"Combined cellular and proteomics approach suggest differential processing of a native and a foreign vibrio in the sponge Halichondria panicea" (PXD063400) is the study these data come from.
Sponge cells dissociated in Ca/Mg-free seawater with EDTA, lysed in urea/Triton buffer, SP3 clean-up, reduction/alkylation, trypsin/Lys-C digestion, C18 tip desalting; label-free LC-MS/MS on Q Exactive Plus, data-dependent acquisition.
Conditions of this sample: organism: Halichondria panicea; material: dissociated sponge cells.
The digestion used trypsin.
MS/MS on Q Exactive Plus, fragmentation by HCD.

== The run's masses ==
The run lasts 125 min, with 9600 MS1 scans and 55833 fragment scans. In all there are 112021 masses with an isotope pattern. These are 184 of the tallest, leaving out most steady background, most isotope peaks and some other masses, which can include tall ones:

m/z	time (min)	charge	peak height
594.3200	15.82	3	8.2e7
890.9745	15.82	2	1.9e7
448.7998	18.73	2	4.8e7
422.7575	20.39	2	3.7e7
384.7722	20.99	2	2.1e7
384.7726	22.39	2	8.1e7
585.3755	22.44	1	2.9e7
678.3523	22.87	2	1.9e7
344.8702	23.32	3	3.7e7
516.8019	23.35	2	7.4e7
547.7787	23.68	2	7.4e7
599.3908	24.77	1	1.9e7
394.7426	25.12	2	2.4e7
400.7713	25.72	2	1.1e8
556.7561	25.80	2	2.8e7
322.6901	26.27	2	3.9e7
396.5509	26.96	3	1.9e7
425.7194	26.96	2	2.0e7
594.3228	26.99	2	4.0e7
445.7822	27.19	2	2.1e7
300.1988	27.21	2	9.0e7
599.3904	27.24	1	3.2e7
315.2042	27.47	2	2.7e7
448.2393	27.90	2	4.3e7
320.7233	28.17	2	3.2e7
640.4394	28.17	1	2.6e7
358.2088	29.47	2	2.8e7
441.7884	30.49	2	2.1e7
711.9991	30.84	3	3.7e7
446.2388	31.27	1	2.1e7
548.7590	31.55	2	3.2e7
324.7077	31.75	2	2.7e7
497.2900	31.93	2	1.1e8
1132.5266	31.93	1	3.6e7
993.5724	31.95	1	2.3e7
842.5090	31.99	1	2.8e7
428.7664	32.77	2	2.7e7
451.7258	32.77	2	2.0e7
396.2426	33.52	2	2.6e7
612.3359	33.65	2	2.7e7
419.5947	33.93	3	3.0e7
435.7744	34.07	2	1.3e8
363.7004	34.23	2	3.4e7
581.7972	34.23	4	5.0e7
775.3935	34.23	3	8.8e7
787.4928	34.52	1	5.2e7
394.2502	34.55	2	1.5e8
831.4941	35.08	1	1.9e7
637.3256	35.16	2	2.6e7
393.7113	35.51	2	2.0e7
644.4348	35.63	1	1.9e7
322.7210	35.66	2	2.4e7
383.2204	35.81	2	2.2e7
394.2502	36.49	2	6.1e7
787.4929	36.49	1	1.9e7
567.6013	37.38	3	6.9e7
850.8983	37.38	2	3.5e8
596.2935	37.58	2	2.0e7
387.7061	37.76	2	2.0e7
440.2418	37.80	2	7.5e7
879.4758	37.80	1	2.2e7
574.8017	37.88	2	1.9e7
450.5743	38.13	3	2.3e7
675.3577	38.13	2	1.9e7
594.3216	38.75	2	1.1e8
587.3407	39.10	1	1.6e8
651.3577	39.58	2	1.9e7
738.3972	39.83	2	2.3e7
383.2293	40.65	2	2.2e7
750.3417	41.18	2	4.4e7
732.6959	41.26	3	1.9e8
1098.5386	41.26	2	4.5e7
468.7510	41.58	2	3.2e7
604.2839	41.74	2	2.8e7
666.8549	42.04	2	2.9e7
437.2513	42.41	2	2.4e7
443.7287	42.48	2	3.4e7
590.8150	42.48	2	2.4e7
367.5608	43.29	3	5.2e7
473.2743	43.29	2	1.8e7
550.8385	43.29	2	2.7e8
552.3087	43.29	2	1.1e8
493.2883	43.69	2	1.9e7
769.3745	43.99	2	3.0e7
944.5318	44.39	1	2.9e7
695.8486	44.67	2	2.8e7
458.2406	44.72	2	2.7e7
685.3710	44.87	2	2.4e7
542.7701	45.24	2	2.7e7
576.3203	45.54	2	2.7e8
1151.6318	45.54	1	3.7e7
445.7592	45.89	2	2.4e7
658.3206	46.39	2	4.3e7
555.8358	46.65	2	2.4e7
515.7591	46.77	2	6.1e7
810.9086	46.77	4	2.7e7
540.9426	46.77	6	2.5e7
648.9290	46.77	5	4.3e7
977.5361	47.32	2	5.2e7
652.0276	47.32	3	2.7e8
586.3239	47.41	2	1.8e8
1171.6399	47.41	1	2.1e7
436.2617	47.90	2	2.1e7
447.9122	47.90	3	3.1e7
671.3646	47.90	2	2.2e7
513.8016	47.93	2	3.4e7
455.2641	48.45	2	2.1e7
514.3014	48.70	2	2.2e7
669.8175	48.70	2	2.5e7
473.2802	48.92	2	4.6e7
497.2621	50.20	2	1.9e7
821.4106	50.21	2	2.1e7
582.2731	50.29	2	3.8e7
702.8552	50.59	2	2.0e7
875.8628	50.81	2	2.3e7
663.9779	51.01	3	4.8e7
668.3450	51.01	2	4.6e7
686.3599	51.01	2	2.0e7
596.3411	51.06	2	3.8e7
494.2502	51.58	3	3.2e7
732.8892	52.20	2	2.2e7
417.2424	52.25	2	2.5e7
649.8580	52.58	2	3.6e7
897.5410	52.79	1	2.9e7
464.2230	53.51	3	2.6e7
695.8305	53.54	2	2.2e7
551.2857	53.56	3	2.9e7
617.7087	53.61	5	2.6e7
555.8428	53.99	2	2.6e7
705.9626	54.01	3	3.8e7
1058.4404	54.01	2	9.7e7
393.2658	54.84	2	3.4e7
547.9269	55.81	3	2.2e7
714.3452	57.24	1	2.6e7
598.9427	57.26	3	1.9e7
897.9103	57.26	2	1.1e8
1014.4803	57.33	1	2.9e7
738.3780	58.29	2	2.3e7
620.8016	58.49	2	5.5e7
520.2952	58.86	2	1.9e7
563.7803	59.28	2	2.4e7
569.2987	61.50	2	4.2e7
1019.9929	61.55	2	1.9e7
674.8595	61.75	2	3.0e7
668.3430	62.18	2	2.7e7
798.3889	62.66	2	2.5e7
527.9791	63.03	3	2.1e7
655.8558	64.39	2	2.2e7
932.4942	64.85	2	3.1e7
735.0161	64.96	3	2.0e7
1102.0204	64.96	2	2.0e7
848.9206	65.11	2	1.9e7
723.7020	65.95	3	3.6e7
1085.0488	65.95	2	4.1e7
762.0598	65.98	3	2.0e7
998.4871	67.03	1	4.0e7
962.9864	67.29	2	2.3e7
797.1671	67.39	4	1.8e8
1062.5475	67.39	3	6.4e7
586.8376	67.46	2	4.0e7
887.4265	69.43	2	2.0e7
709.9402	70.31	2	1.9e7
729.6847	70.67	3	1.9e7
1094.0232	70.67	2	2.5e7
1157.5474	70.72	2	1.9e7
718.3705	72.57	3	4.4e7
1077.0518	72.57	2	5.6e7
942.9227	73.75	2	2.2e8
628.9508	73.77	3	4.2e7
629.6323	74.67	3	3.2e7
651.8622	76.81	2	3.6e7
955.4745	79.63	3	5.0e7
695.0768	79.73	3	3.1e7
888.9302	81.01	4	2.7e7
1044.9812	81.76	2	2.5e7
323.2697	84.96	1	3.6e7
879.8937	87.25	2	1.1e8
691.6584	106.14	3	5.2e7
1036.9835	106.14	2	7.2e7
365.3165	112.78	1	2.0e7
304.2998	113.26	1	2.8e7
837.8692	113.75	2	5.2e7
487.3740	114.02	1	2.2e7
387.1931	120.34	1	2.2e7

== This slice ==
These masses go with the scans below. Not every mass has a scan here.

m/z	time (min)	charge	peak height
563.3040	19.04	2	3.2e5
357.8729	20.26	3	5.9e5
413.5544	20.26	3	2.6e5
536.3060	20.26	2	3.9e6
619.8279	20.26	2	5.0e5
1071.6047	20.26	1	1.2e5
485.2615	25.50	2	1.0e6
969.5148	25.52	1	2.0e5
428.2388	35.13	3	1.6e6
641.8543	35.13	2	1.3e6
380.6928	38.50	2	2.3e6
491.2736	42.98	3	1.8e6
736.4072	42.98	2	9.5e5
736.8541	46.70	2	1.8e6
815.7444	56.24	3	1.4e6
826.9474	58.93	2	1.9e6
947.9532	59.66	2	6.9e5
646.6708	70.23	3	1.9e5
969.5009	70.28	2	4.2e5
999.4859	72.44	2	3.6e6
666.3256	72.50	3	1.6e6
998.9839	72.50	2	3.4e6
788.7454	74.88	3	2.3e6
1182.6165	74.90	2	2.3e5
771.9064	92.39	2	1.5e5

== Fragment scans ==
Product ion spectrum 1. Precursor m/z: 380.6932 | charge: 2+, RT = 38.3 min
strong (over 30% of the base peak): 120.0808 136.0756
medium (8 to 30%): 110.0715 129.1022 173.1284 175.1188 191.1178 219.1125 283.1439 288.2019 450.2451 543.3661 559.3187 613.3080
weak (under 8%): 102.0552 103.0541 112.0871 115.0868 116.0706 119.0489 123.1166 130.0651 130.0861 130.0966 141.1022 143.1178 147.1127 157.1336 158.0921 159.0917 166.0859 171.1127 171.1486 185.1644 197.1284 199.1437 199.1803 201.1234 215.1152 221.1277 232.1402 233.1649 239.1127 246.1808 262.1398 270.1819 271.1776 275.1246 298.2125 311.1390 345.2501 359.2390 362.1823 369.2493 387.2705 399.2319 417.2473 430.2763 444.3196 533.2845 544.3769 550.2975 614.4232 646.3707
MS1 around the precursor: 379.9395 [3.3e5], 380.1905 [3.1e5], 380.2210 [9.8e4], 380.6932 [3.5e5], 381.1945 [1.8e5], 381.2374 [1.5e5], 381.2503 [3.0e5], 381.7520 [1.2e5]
Top hit: unknown

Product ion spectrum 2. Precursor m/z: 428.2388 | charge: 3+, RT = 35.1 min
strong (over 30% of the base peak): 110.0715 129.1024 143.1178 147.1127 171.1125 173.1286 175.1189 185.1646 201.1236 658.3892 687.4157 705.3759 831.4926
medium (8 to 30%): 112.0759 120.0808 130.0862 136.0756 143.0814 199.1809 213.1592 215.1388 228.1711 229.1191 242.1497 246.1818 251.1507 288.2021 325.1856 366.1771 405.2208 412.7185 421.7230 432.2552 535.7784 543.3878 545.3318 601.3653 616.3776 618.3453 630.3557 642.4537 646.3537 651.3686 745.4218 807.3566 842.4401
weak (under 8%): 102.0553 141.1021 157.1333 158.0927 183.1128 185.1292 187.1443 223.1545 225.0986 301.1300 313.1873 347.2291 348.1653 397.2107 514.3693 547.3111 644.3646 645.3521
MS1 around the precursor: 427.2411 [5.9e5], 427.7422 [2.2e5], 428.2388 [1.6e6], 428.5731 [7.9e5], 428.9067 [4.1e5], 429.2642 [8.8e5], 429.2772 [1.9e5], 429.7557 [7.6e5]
Top hit: VIDLHSAAETVK, probability 99%
Ions assigned:
ion	m/z
immonium E	102.0553
immonium H	110.0715
y1-H2O	129.1024
y1-NH3	130.0862
y1	147.1127
a2	185.1646
b2	213.1592
y2-H2O	228.1711
y2	246.1818
y3	347.2291
internal-DLH	366.1771
y8-H2O++	412.7185
y8++	421.7230
y10++	535.7784
y5	547.3111
y6	618.3453
y7	705.3759
y8	842.4401

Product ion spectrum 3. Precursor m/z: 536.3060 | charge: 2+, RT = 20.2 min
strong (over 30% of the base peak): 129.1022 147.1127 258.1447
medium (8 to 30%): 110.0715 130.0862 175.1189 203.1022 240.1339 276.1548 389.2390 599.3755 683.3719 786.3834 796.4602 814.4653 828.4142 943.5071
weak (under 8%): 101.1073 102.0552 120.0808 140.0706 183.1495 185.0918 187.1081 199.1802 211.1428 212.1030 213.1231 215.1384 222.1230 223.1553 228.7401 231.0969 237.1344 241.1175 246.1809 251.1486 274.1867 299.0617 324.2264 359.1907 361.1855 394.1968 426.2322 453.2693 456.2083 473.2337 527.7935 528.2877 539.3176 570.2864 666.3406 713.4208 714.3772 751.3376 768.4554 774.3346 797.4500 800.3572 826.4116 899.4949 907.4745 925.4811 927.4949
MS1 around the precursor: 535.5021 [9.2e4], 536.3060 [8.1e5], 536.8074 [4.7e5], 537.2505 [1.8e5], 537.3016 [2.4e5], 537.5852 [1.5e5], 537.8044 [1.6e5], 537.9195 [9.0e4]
Top hit: KETNPLIEK, probability 99%
Ions assigned:
ion	m/z
a1	101.1073
immonium E	102.0552
y1-H2O	129.1022
y1-NH3	130.0862
y1	147.1127
internal-PL-CO	183.1495
internal-ET-CO	203.1022
internal-PL	211.1428
internal-NP	212.1030
internal-ET	231.0969
b2-H2O	240.1339
b2-NH3	241.1175
b2	258.1447
y2	276.1548
internal-PLI	324.2264
b3	359.1907
y3	389.2390
internal-TNPL	426.2322
internal-PLIE	453.2693
b4-NH3	456.2083
b4	473.2337
prec-NH3++	527.7935
b5	570.2864
y5	599.3755
b6-NH3	666.3406
b6	683.3719
y6	713.4208
a7	768.4554
b7	796.4602
y7	814.4653
y8	943.5071

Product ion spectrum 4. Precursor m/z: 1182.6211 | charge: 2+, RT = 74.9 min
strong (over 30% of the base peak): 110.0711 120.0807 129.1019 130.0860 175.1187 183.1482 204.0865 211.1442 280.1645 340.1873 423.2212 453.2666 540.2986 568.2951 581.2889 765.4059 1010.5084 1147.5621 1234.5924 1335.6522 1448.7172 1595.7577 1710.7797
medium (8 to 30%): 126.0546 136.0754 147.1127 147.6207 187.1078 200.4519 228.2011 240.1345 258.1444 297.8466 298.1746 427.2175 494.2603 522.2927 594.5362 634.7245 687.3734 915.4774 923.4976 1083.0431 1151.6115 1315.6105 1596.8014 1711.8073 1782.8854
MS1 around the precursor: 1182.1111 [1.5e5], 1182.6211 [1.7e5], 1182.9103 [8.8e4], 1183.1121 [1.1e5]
Top hit: LSPIEIDFLTSHSSAAISAFEK selected as M+1, probability 98%
Ions assigned:
ion	m/z
immonium H	110.0711
immonium F	120.0807
y1-H2O	129.1019
y1-NH3	130.0860
y1	147.1127
internal-PI-CO	183.1482
internal-PI	211.1442
y2-H2O	258.1444
b3-H2O	280.1645
b3	298.1746
internal-PIE	340.1873
y3	423.2212
internal-SPIE	427.2175
internal-PIEI	453.2666
y4	494.2603
b5-H2O	522.2927
b5	540.2986
internal-PIEID	568.2951
y5	581.2889
y7	765.4059
b8	915.4774
y9	923.4976
y10	1010.5084
y11	1147.5621
y12	1234.5924
y13	1335.6522
y14	1448.7172
b17	1782.8854

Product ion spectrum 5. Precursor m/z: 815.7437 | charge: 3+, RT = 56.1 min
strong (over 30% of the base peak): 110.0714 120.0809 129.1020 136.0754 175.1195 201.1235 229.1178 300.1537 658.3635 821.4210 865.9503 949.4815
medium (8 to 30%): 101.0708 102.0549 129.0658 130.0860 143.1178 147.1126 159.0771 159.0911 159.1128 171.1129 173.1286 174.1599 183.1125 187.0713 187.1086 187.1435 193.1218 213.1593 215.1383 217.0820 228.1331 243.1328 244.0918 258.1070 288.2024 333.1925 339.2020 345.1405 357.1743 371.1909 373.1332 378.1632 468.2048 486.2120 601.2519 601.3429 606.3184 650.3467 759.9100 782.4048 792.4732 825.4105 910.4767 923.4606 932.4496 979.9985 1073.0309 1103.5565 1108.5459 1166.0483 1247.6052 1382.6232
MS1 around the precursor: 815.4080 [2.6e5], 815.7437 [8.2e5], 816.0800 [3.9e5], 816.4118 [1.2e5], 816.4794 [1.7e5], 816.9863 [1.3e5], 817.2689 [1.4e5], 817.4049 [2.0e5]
Top hit: IDAGELDPDRVGSGIQYGNAQLR selected as M+1, probability 99%
Ions assigned:
ion	m/z
immonium Q	101.0708
immonium E	102.0549
internal-AG	129.0658
immonium Y	136.0754
internal-GI-CO	143.1178
internal-DA-CO	159.0771
internal-GI	171.1129
y1	175.1195
internal-DA	187.0713
a2	201.1235
internal-EL-CO	215.1383
b2	229.1178
internal-EL	243.1328
internal-DAG	244.0918
internal-AGE	258.1070
y2	288.2024
b3	300.1537
b4	357.1743
internal-AGEL	371.1909
internal-DAGE	373.1332
b5-H2O	468.2048
b5	486.2120
y5	601.3429
y6	658.3635
y14++	759.9100
y7	821.4210
y16++	865.9503
y17++	923.4606
y8-NH3	932.4496
y8	949.4815
y18++	979.9985
y20++	1073.0309
y21++	1108.5459
y22++	1166.0483

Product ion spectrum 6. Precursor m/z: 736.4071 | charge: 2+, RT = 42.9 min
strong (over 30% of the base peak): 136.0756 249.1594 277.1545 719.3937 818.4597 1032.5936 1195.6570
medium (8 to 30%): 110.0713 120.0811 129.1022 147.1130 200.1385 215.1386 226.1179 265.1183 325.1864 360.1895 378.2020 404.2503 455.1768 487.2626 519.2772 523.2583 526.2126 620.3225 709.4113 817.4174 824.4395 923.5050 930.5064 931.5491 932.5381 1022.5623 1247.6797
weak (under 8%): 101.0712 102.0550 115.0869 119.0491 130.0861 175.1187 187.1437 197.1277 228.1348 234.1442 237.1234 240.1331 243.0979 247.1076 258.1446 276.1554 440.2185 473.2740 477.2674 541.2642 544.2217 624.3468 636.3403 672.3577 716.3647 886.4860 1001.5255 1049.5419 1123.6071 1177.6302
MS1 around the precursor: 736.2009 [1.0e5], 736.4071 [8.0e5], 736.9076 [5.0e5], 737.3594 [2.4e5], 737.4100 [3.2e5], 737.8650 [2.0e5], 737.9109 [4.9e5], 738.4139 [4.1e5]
Top hit: YLYTLVVTDKEK, probability 99%
Ions assigned:
ion	m/z
immonium E	102.0550
y1-H2O	129.1022
y1-NH3	130.0861
immonium Y	136.0756
y1	147.1130
internal-TL-CO	187.1437
internal-TL-H2O	197.1277
internal-TL	215.1386
internal-YT-CO	237.1234
internal-YT-H2O	247.1076
a2	249.1594
y2-H2O	258.1446
internal-YT	265.1183
y2	276.1554
b2	277.1545
internal-LYT-H2O	360.1895
internal-LYT	378.2020
y3	404.2503
b3	440.2185
internal-YTLV	477.2674
y4	519.2772
b4-H2O	523.2583
b4	541.2642
y5	620.3225
b5-H2O	636.3403
y6	719.3937
y7	818.4597
y8	931.5491
y9	1032.5936
y10	1195.6570

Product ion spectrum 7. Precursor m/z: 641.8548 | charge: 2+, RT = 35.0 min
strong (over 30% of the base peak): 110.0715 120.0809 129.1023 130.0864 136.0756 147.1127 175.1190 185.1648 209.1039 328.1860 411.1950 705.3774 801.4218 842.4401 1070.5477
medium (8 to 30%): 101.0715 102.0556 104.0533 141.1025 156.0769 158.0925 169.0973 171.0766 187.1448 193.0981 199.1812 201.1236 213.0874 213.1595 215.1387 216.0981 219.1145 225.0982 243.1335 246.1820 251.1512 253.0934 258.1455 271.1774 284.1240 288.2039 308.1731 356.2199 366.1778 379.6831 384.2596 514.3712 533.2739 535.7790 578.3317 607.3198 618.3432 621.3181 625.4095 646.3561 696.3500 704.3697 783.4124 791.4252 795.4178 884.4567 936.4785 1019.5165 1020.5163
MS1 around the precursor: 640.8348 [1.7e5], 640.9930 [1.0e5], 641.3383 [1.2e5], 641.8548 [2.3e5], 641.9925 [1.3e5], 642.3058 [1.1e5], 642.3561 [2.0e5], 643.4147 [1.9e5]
Same neutral mass as scan 2, in a different charge state and at about the same time. The peaks in common include scan 2's b2, y1, y2, y6, y7, y8 and y10++.
Top hit: VIDLHSAAETVK, probability 99%
Ions assigned:
ion	m/z
immonium E	102.0556
immonium H	110.0715
y1-H2O	129.1023
y1-NH3	130.0864
y1	147.1127
a2	185.1648
b2	213.1595
y2	246.1820
b3	328.1860
internal-DLH	366.1778
y10++	535.7790
b5	578.3317
y6	618.3432
y7	705.3774
y8	842.4401
b9	936.4785
b10-H2O	1019.5165
b10-H2O isotope	1020.5163
y10	1070.5477

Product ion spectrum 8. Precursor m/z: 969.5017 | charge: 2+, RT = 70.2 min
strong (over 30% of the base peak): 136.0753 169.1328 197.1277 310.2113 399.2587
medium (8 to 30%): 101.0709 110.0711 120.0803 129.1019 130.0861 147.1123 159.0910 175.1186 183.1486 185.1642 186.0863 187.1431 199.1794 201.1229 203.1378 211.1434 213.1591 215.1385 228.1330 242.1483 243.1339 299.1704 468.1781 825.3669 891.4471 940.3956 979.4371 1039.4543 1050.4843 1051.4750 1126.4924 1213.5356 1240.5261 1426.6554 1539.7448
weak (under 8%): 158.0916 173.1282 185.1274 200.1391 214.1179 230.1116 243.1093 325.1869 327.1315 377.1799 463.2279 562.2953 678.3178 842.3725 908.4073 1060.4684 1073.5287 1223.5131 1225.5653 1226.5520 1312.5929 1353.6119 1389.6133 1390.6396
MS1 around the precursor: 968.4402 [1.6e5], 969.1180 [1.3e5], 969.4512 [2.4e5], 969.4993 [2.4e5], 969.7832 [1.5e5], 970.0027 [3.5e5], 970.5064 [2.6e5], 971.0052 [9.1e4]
Top hit: SDHQPITEAAYVNIPVIA, probability 99%
Ions assigned:
ion	m/z
immonium Q	101.0709
immonium H	110.0711
immonium Y	136.0753
y2-H2O	185.1274
y2	203.1378
internal-IPV	310.2113
internal-NIP	325.1869
internal-YVN	377.1799
y4	399.2587
b4	468.1781
b6	678.3178
b8	908.4073
b9	979.4371
b10	1050.4843
b11	1213.5356
b12	1312.5929
b13	1426.6554
b14	1539.7448

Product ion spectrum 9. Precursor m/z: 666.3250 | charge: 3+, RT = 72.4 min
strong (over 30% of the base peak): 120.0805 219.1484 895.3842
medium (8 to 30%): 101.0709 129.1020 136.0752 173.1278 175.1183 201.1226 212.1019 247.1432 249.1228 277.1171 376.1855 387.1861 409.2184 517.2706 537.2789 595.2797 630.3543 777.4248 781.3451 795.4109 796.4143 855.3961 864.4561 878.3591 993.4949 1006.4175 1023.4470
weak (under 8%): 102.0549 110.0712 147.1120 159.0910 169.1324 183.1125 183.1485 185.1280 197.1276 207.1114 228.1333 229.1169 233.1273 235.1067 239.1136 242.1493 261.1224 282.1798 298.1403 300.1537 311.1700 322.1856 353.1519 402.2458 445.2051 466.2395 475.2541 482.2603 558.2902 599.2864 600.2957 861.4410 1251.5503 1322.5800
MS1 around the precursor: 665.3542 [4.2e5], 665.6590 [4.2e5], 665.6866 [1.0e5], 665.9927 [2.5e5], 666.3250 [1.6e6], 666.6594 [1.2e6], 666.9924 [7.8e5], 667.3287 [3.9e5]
Top hit: VFEVSLADLQNDEQSFR, probability 99%
Ions assigned:
ion	m/z
immonium Q	101.0709
immonium E	102.0549
immonium F	120.0805
internal-SL-CO	173.1278
y1	175.1183
internal-SL-H2O	183.1125
internal-LA	185.1280
internal-SL	201.1226
internal-SF-CO	207.1114
a2	219.1484
internal-EV	229.1169
internal-SF	235.1067
internal-LQ	242.1493
b2	247.1432
internal-FE-CO	249.1228
internal-FE	277.1171
internal-LAD	300.1537
y2	322.1856
b3	376.1855
internal-SLAD	387.1861
y3	409.2184
b4	475.2541
y4	537.2789
y6	781.3451
y7-NH3	878.3591
y7	895.3842
y8-NH3	1006.4175
y8	1023.4470
y10	1251.5503

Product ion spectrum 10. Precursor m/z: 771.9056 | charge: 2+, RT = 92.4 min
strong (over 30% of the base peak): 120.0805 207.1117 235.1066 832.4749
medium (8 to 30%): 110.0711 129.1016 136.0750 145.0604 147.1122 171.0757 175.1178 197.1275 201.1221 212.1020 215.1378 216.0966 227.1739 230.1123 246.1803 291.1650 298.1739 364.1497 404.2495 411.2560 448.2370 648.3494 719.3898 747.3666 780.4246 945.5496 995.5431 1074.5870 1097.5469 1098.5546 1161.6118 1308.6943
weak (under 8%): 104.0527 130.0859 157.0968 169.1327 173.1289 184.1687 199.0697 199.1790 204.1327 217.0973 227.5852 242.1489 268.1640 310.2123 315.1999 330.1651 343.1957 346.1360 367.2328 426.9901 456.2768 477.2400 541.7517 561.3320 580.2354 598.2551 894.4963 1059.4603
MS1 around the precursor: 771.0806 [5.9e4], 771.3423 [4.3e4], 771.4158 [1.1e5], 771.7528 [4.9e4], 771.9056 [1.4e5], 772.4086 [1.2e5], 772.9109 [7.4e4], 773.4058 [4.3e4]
Top hit: no confident match

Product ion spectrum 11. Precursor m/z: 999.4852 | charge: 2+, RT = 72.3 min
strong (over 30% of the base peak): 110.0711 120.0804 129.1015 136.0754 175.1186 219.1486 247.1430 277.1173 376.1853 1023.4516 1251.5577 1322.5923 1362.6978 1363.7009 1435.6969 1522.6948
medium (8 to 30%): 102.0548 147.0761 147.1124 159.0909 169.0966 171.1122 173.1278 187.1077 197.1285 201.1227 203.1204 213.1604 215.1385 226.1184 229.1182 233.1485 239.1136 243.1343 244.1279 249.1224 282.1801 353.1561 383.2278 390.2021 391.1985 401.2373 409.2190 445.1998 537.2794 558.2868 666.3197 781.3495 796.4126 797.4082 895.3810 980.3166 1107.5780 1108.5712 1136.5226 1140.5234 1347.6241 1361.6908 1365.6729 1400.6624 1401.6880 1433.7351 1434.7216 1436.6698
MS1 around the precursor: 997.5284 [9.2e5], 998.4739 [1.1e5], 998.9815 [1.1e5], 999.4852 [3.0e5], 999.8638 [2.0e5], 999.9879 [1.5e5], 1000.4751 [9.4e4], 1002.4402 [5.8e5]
Top hit: VFEVSLADLQNDEQSFR selected as M+1, probability 99%
Ions assigned:
ion	m/z
immonium E	102.0548
immonium F	120.0804
y1	175.1186
a2	219.1486
b2	247.1430
b3	376.1853
y3	409.2190
y4	537.2794
y5	666.3197
y6	781.3495
y7	895.3810
y8	1023.4516
y9	1136.5226
y10	1251.5577
y11	1322.5923
y12	1435.6969
y13	1522.6948

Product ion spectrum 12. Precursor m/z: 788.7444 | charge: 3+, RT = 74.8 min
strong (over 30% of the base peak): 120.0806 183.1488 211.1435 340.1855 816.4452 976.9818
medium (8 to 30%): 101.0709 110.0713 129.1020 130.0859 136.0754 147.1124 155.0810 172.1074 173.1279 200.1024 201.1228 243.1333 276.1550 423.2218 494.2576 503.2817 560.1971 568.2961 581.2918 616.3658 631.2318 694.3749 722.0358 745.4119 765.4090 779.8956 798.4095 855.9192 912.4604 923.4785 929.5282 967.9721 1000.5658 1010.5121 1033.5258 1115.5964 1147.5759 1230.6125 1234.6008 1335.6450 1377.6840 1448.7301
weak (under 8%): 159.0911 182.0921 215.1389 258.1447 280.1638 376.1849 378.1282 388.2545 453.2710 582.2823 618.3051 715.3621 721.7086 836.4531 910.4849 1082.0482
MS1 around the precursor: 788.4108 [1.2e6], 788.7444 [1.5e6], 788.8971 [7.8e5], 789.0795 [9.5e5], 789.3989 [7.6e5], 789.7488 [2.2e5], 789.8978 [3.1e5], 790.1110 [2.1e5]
Top hit: LSPIEIDFLTSHSSAAISAFEK selected as M+1, probability 99%
Ions assigned:
ion	m/z
immonium H	110.0713
immonium F	120.0806
y1-H2O	129.1020
y1-NH3	130.0859
y1	147.1124
a2	173.1279
internal-PI-CO	183.1488
b2	201.1228
internal-PI	211.1435
internal-LT	215.1389
internal-IE	243.1333
y2-H2O	258.1447
y2	276.1550
b3-H2O	280.1638
internal-PIE	340.1855
internal-IDF	376.1849
y3	423.2218
internal-PIEI	453.2710
y4	494.2576
internal-PIEID	568.2961
y5	581.2918
y6	694.3749
internal-PIEIDF	715.3621
y7	765.4090
y15++	798.4095
y8	836.4531
y16++	855.9192
y17++	912.4604
y9	923.4785
y18-H2O++	967.9721
y18++	976.9818
y10	1010.5121
y19++	1033.5258
y20++	1082.0482
y11	1147.5759
y12	1234.6008
y13	1335.6450
y14	1448.7301

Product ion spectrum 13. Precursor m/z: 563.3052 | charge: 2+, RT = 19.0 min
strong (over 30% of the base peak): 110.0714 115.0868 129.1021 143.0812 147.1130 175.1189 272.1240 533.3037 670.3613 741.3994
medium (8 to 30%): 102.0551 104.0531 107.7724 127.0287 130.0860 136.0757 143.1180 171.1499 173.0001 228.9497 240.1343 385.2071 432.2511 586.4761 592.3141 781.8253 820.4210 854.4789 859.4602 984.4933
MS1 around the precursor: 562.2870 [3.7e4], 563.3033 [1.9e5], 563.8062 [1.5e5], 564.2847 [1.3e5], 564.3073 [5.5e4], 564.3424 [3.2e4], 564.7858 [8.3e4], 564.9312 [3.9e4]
Top hit: AAEIAHTVSAR, probability 99%
Ions assigned:
ion	m/z
immonium E	102.0551
immonium H	110.0714
a2	115.0868
b2	143.0812
y1	175.1189
b3	272.1240
b4	385.2071
y4	432.2511
y5	533.3037
y6	670.3613
y7	741.3994
y8	854.4789

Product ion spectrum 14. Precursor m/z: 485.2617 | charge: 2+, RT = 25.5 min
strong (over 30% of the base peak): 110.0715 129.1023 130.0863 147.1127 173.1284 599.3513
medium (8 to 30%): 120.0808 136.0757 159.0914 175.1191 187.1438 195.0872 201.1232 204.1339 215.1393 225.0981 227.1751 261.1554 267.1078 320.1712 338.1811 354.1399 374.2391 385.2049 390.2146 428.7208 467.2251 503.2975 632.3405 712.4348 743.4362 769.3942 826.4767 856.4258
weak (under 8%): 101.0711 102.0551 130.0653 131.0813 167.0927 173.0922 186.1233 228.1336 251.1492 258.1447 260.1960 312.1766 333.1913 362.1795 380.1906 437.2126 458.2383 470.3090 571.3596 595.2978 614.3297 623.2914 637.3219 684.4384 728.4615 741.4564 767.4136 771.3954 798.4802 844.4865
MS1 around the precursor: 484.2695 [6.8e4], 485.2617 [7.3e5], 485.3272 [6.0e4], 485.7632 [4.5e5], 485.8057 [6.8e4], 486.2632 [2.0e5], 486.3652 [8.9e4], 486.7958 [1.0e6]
Top hit: ISHEIGWK, probability 99%
Ions assigned:
ion	m/z
immonium E	102.0551
immonium H	110.0715
y1-H2O	129.1023
y1-NH3	130.0863
y1	147.1127
immonium W	159.0914
a2	173.1284
b2	201.1232
internal-SH	225.0981
internal-HE	267.1078
b3-H2O	320.1712
y2	333.1913
b3	338.1811
internal-SHE	354.1399
internal-HEI-H2O	362.1795
internal-HEI	380.1906
y6++	385.2049
y3	390.2146
y7++	428.7208
internal-HEIG	437.2126
b4	467.2251
y4	503.2975
y5-H2O	614.3297
y5	632.3405
b6	637.3219
y6	769.3942
y7	856.4258

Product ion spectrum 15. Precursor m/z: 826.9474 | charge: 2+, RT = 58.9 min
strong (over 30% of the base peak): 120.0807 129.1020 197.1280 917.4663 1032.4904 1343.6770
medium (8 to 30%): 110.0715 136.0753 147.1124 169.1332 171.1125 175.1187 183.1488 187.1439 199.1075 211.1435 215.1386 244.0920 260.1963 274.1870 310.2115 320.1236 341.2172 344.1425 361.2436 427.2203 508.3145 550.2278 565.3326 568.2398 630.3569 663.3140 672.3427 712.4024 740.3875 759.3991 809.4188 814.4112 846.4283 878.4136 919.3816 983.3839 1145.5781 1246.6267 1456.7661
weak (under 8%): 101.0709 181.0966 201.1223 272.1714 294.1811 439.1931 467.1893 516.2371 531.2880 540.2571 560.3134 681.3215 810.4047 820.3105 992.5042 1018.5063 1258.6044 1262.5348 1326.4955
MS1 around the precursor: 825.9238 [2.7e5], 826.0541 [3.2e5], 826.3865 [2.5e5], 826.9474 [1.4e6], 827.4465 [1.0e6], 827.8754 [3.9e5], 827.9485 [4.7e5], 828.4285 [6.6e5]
Top hit: no confident match

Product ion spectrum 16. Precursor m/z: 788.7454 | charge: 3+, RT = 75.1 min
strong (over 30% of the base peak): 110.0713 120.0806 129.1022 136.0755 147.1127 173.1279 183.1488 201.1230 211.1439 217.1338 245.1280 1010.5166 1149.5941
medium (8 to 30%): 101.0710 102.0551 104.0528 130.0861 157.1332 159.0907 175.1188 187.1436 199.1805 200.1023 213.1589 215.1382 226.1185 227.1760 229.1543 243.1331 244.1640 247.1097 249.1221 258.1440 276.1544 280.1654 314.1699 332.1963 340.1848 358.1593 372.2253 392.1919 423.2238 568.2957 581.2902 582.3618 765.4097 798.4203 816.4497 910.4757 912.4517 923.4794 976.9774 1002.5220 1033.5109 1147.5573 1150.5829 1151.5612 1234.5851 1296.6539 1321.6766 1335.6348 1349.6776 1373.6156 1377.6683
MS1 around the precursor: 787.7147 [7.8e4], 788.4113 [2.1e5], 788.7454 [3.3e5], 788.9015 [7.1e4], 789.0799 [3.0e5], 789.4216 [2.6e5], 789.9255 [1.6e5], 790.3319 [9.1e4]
Top hit: LSPIEIDFLTSHSSAAISAFEK selected as M+1, probability 99%
Ions assigned:
ion	m/z
immonium E	102.0551
immonium H	110.0713
immonium F	120.0806
y1-H2O	129.1022
y1-NH3	130.0861
y1	147.1127
a2	173.1279
b2	201.1230
y2-H2O	258.1440
y2	276.1544
b3-H2O	280.1654
internal-PIE	340.1848
internal-EID	358.1593
y3	423.2238
internal-PIEID	568.2957
y5	581.2902
y7	765.4097
y15++	798.4203
y17++	912.4517
y9	923.4794
y18++	976.9774
y10	1010.5166
y19++	1033.5109
y11	1147.5573
y12	1234.5851
y13	1335.6348

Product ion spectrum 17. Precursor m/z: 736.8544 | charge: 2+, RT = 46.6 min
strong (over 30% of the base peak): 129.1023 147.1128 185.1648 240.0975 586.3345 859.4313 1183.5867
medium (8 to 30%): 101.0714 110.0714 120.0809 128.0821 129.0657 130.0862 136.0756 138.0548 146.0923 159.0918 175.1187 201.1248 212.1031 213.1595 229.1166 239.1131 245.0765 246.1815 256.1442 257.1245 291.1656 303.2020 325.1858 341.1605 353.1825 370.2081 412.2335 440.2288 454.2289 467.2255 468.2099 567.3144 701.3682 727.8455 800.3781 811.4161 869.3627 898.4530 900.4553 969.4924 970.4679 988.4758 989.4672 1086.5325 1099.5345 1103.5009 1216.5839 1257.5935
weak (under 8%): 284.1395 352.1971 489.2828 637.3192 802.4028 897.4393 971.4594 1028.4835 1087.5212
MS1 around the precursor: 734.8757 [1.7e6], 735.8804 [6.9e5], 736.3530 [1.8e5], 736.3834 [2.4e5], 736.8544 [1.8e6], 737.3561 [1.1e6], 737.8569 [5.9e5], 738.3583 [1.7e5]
Top hit: QQLDEGTDPWGVK, probability 99%
Ions assigned:
ion	m/z
a1	101.0714
y1-H2O	129.1023
y1-NH3	130.0862
y1	147.1128
immonium W	159.0918
internal-LD-CO	201.1248
internal-LD	229.1166
b2-H2O	239.1131
b2-NH3	240.0975
internal-DE	245.0765
y2	246.1815
internal-PW-CO	256.1442
b2	257.1245
internal-PW	284.1395
y3	303.2020
internal-PWG	341.1605
b3-H2O	352.1971
b3-NH3	353.1825
b3	370.2081
internal-PWGV	440.2288
b4-H2O	467.2255
b4-NH3	468.2099
y4	489.2828
y5	586.3345
y6	701.3682
prec-H2O++	727.8455
y7	802.4028
y8	859.4313
b8-H2O	869.3627
y9-H2O	970.4679
y9	988.4758
y10	1103.5009
y11	1216.5839

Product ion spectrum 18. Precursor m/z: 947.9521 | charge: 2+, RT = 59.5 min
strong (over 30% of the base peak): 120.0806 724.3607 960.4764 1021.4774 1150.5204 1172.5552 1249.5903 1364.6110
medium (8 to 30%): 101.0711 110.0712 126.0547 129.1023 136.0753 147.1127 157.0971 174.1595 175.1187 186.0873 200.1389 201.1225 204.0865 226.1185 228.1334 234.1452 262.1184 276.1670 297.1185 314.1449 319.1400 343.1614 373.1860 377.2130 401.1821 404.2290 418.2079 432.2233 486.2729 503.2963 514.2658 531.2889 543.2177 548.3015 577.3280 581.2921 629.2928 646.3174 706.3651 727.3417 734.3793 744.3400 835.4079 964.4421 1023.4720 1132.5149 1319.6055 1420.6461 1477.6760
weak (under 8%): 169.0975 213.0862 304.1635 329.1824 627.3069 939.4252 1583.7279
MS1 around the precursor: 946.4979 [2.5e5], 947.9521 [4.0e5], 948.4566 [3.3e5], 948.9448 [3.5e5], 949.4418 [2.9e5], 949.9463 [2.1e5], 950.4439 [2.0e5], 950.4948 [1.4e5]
Top hit: REVTVMDWMTDLNER, probability 65%
Ions assigned:
ion	m/z
y1	175.1187
y2	304.1635
internal-DLN	343.1614
y3-NH3	401.1821
y3	418.2079
b4	486.2729
y4-NH3	514.2658
y4	531.2889
y5-NH3	629.2928
y5	646.3174
prec-NH3++	939.4252
b10	1249.5903
b11	1364.6110
b12	1477.6760

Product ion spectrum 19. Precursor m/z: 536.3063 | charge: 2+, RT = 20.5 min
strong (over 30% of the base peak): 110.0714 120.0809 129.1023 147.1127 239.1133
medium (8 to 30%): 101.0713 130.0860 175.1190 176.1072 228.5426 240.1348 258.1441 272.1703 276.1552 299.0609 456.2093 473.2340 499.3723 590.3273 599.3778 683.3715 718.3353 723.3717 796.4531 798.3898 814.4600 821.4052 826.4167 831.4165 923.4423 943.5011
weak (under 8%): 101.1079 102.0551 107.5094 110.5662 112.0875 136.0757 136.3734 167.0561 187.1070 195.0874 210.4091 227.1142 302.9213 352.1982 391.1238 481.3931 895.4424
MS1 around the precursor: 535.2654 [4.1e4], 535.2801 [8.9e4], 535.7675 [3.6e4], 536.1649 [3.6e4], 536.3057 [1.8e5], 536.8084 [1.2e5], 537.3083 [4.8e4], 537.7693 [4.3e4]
Same precursor as scan 3 and at about the same time. Shared peaks include scan 3's b4, b6, b7, y1, y2, y5, y7 and y8.
Top hit: KETNPLIEK, probability 99%
Ions assigned:
ion	m/z
a1	101.1079
immonium E	102.0551
y1-H2O	129.1023
y1-NH3	130.0860
y1	147.1127
b2-H2O	240.1348
b2	258.1441
y2	276.1552
b4-NH3	456.2093
b4	473.2340
y5	599.3778
b6	683.3715
b7	796.4531
y7	814.4600
y8	943.5011

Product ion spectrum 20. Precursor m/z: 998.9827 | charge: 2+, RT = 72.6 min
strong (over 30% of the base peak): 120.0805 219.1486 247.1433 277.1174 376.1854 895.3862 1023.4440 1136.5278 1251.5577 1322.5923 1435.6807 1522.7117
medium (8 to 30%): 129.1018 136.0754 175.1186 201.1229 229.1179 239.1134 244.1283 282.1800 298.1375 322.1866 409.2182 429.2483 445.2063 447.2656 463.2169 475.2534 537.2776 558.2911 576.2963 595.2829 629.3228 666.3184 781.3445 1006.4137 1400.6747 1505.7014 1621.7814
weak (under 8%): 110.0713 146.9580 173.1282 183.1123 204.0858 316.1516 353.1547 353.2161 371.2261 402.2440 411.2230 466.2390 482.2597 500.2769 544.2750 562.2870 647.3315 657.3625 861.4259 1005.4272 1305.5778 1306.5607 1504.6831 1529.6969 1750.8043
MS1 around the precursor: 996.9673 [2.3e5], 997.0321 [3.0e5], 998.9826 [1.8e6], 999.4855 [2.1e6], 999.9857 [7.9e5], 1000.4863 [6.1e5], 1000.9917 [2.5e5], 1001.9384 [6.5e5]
The same neutral mass as scan 9, at another charge and at about the same time. Recurring here: that scan's y1, y2, y3, y4, y6, y7, y8 and y10.
Top hit: VFEVSLADLQNDEQSFR, probability 99%
Ions assigned:
ion	m/z
immonium F	120.0805
internal-SL-CO	173.1282
y1	175.1186
internal-SL-H2O	183.1123
internal-SL	201.1229
a2	219.1486
internal-EV	229.1179
b2	247.1433
internal-FE	277.1174
internal-EVS-H2O	298.1375
internal-EVS	316.1516
y2	322.1866
internal-VSLA	371.2261
b3	376.1854
y3	409.2182
internal-FEVS	463.2169
b4	475.2534
y4	537.2776
b5-H2O	544.2750
b5	562.2870
b6-H2O	657.3625
y5	666.3184
y6	781.3445
b8	861.4259
y7	895.3862
y8-H2O	1005.4272
y8-NH3	1006.4137
y8	1023.4440
y9	1136.5278
y10	1251.5577
y11-NH3	1305.5778
y11	1322.5923
y12	1435.6807
y13	1522.7117
y14	1621.7814
y15	1750.8043

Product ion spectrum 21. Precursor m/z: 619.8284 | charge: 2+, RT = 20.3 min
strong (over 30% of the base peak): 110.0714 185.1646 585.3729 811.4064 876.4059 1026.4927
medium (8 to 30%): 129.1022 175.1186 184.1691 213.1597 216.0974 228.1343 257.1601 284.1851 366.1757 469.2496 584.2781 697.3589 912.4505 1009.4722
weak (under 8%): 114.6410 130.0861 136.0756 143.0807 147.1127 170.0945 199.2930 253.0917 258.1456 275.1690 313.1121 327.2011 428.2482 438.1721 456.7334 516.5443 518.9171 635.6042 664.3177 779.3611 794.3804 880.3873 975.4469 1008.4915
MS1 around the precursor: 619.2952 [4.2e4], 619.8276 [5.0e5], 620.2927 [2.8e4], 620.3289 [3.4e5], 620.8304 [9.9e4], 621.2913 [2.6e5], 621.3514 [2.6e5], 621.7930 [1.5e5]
Top hit: VLNTNIDGHQK, probability 99%
Ions assigned:
ion	m/z
immonium H	110.0714
y1-H2O	129.1022
y1-NH3	130.0861
y1	147.1127
a2	185.1646
b2	213.1597
internal-NT	216.0974
internal-LN	228.1343
y2-H2O	257.1601
y2-NH3	258.1456
y2	275.1690
b3	327.2011
b4	428.2482
internal-DGHQ	438.1721
y8++	456.7334
y4	469.2496
y5	584.2781
y6	697.3589
y7-NH3	794.3804
y7	811.4064
y8	912.4505
y9-H2O	1008.4915
y9-NH3	1009.4722
y9	1026.4927

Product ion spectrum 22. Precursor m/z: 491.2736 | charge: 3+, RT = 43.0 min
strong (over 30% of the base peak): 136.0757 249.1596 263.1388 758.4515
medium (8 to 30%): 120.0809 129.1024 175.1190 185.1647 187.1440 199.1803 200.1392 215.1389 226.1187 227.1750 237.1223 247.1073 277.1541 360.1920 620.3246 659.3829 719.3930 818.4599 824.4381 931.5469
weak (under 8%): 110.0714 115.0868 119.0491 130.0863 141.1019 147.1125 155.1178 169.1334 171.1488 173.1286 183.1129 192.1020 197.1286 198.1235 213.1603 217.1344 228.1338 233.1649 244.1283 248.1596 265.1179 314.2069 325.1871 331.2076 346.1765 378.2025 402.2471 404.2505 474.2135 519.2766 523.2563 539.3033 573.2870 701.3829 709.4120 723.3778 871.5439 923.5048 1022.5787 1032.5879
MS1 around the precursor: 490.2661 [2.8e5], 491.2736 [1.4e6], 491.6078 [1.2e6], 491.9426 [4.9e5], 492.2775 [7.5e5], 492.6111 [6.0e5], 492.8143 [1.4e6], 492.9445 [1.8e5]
Same neutral mass as scan 6, at another charge and at about the same time. Shared peaks include that scan's y1, y3, y4, y5, y6, y7, y8 and y9.
Top hit: YLYTLVVTDKEK, probability 99%
Ions assigned:
ion	m/z
y1-H2O	129.1024
y1-NH3	130.0863
immonium Y	136.0757
y1	147.1125
a2	249.1596
b2	277.1541
internal-TLV	314.2069
internal-LYT-H2O	360.1920
internal-LYT	378.2025
y3	404.2505
y4	519.2766
b4-H2O	523.2563
y5	620.3246
y6-H2O	701.3829
y6	719.3930
y7	818.4599
y8	931.5469
y9	1032.5879

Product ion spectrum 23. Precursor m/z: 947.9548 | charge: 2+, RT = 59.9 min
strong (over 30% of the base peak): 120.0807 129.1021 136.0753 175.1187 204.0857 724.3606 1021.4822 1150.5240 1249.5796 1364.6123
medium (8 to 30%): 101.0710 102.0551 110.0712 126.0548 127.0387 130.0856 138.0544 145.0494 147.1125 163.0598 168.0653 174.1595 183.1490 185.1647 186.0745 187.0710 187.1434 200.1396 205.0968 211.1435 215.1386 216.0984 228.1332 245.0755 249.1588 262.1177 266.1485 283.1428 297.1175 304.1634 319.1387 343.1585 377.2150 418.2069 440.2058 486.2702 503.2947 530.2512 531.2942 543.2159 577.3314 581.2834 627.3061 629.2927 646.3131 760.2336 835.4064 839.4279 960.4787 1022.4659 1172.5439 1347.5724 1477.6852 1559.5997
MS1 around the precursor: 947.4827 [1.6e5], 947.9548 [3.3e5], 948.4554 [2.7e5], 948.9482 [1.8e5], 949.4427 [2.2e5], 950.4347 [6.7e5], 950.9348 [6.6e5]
Top hit: REVTVMDWMTDLNER, probability 50%
Ions assigned:
ion	m/z
immonium E	102.0551
y1	175.1187
y2	304.1634
y3	418.2069
b4	486.2702
y4	531.2942
y5-NH3	629.2927
y5	646.3131
b10	1249.5796
b11-NH3	1347.5724
b11	1364.6123
b12	1477.6852

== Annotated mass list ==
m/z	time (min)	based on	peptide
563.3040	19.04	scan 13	AAEIAHTVSAR
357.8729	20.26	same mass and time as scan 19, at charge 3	KETNPLIEK
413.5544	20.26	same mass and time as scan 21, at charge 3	VLNTNIDGHQK
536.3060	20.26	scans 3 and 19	KETNPLIEK
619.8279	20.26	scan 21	VLNTNIDGHQK
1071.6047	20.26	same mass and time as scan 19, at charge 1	KETNPLIEK
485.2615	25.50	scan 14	ISHEIGWK
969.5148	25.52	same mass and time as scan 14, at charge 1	ISHEIGWK
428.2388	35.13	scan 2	VIDLHSAAETVK
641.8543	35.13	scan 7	VIDLHSAAETVK
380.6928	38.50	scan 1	unknown
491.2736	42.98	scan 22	YLYTLVVTDKEK
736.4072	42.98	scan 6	YLYTLVVTDKEK
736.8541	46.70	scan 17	QQLDEGTDPWGVK
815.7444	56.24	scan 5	IDAGELDPDRVGSGIQYGNAQLR selected as M+1
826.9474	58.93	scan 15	unknown
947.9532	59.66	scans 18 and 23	REVTVMDWMTDLNER (uncertain)
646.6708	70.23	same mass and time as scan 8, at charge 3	SDHQPITEAAYVNIPVIA
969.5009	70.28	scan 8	SDHQPITEAAYVNIPVIA
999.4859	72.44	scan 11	VFEVSLADLQNDEQSFR selected as M+1
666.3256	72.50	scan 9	VFEVSLADLQNDEQSFR
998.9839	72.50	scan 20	VFEVSLADLQNDEQSFR
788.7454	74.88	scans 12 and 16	LSPIEIDFLTSHSSAAISAFEK selected as M+1
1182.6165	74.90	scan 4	LSPIEIDFLTSHSSAAISAFEK selected as M+1
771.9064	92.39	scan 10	unknown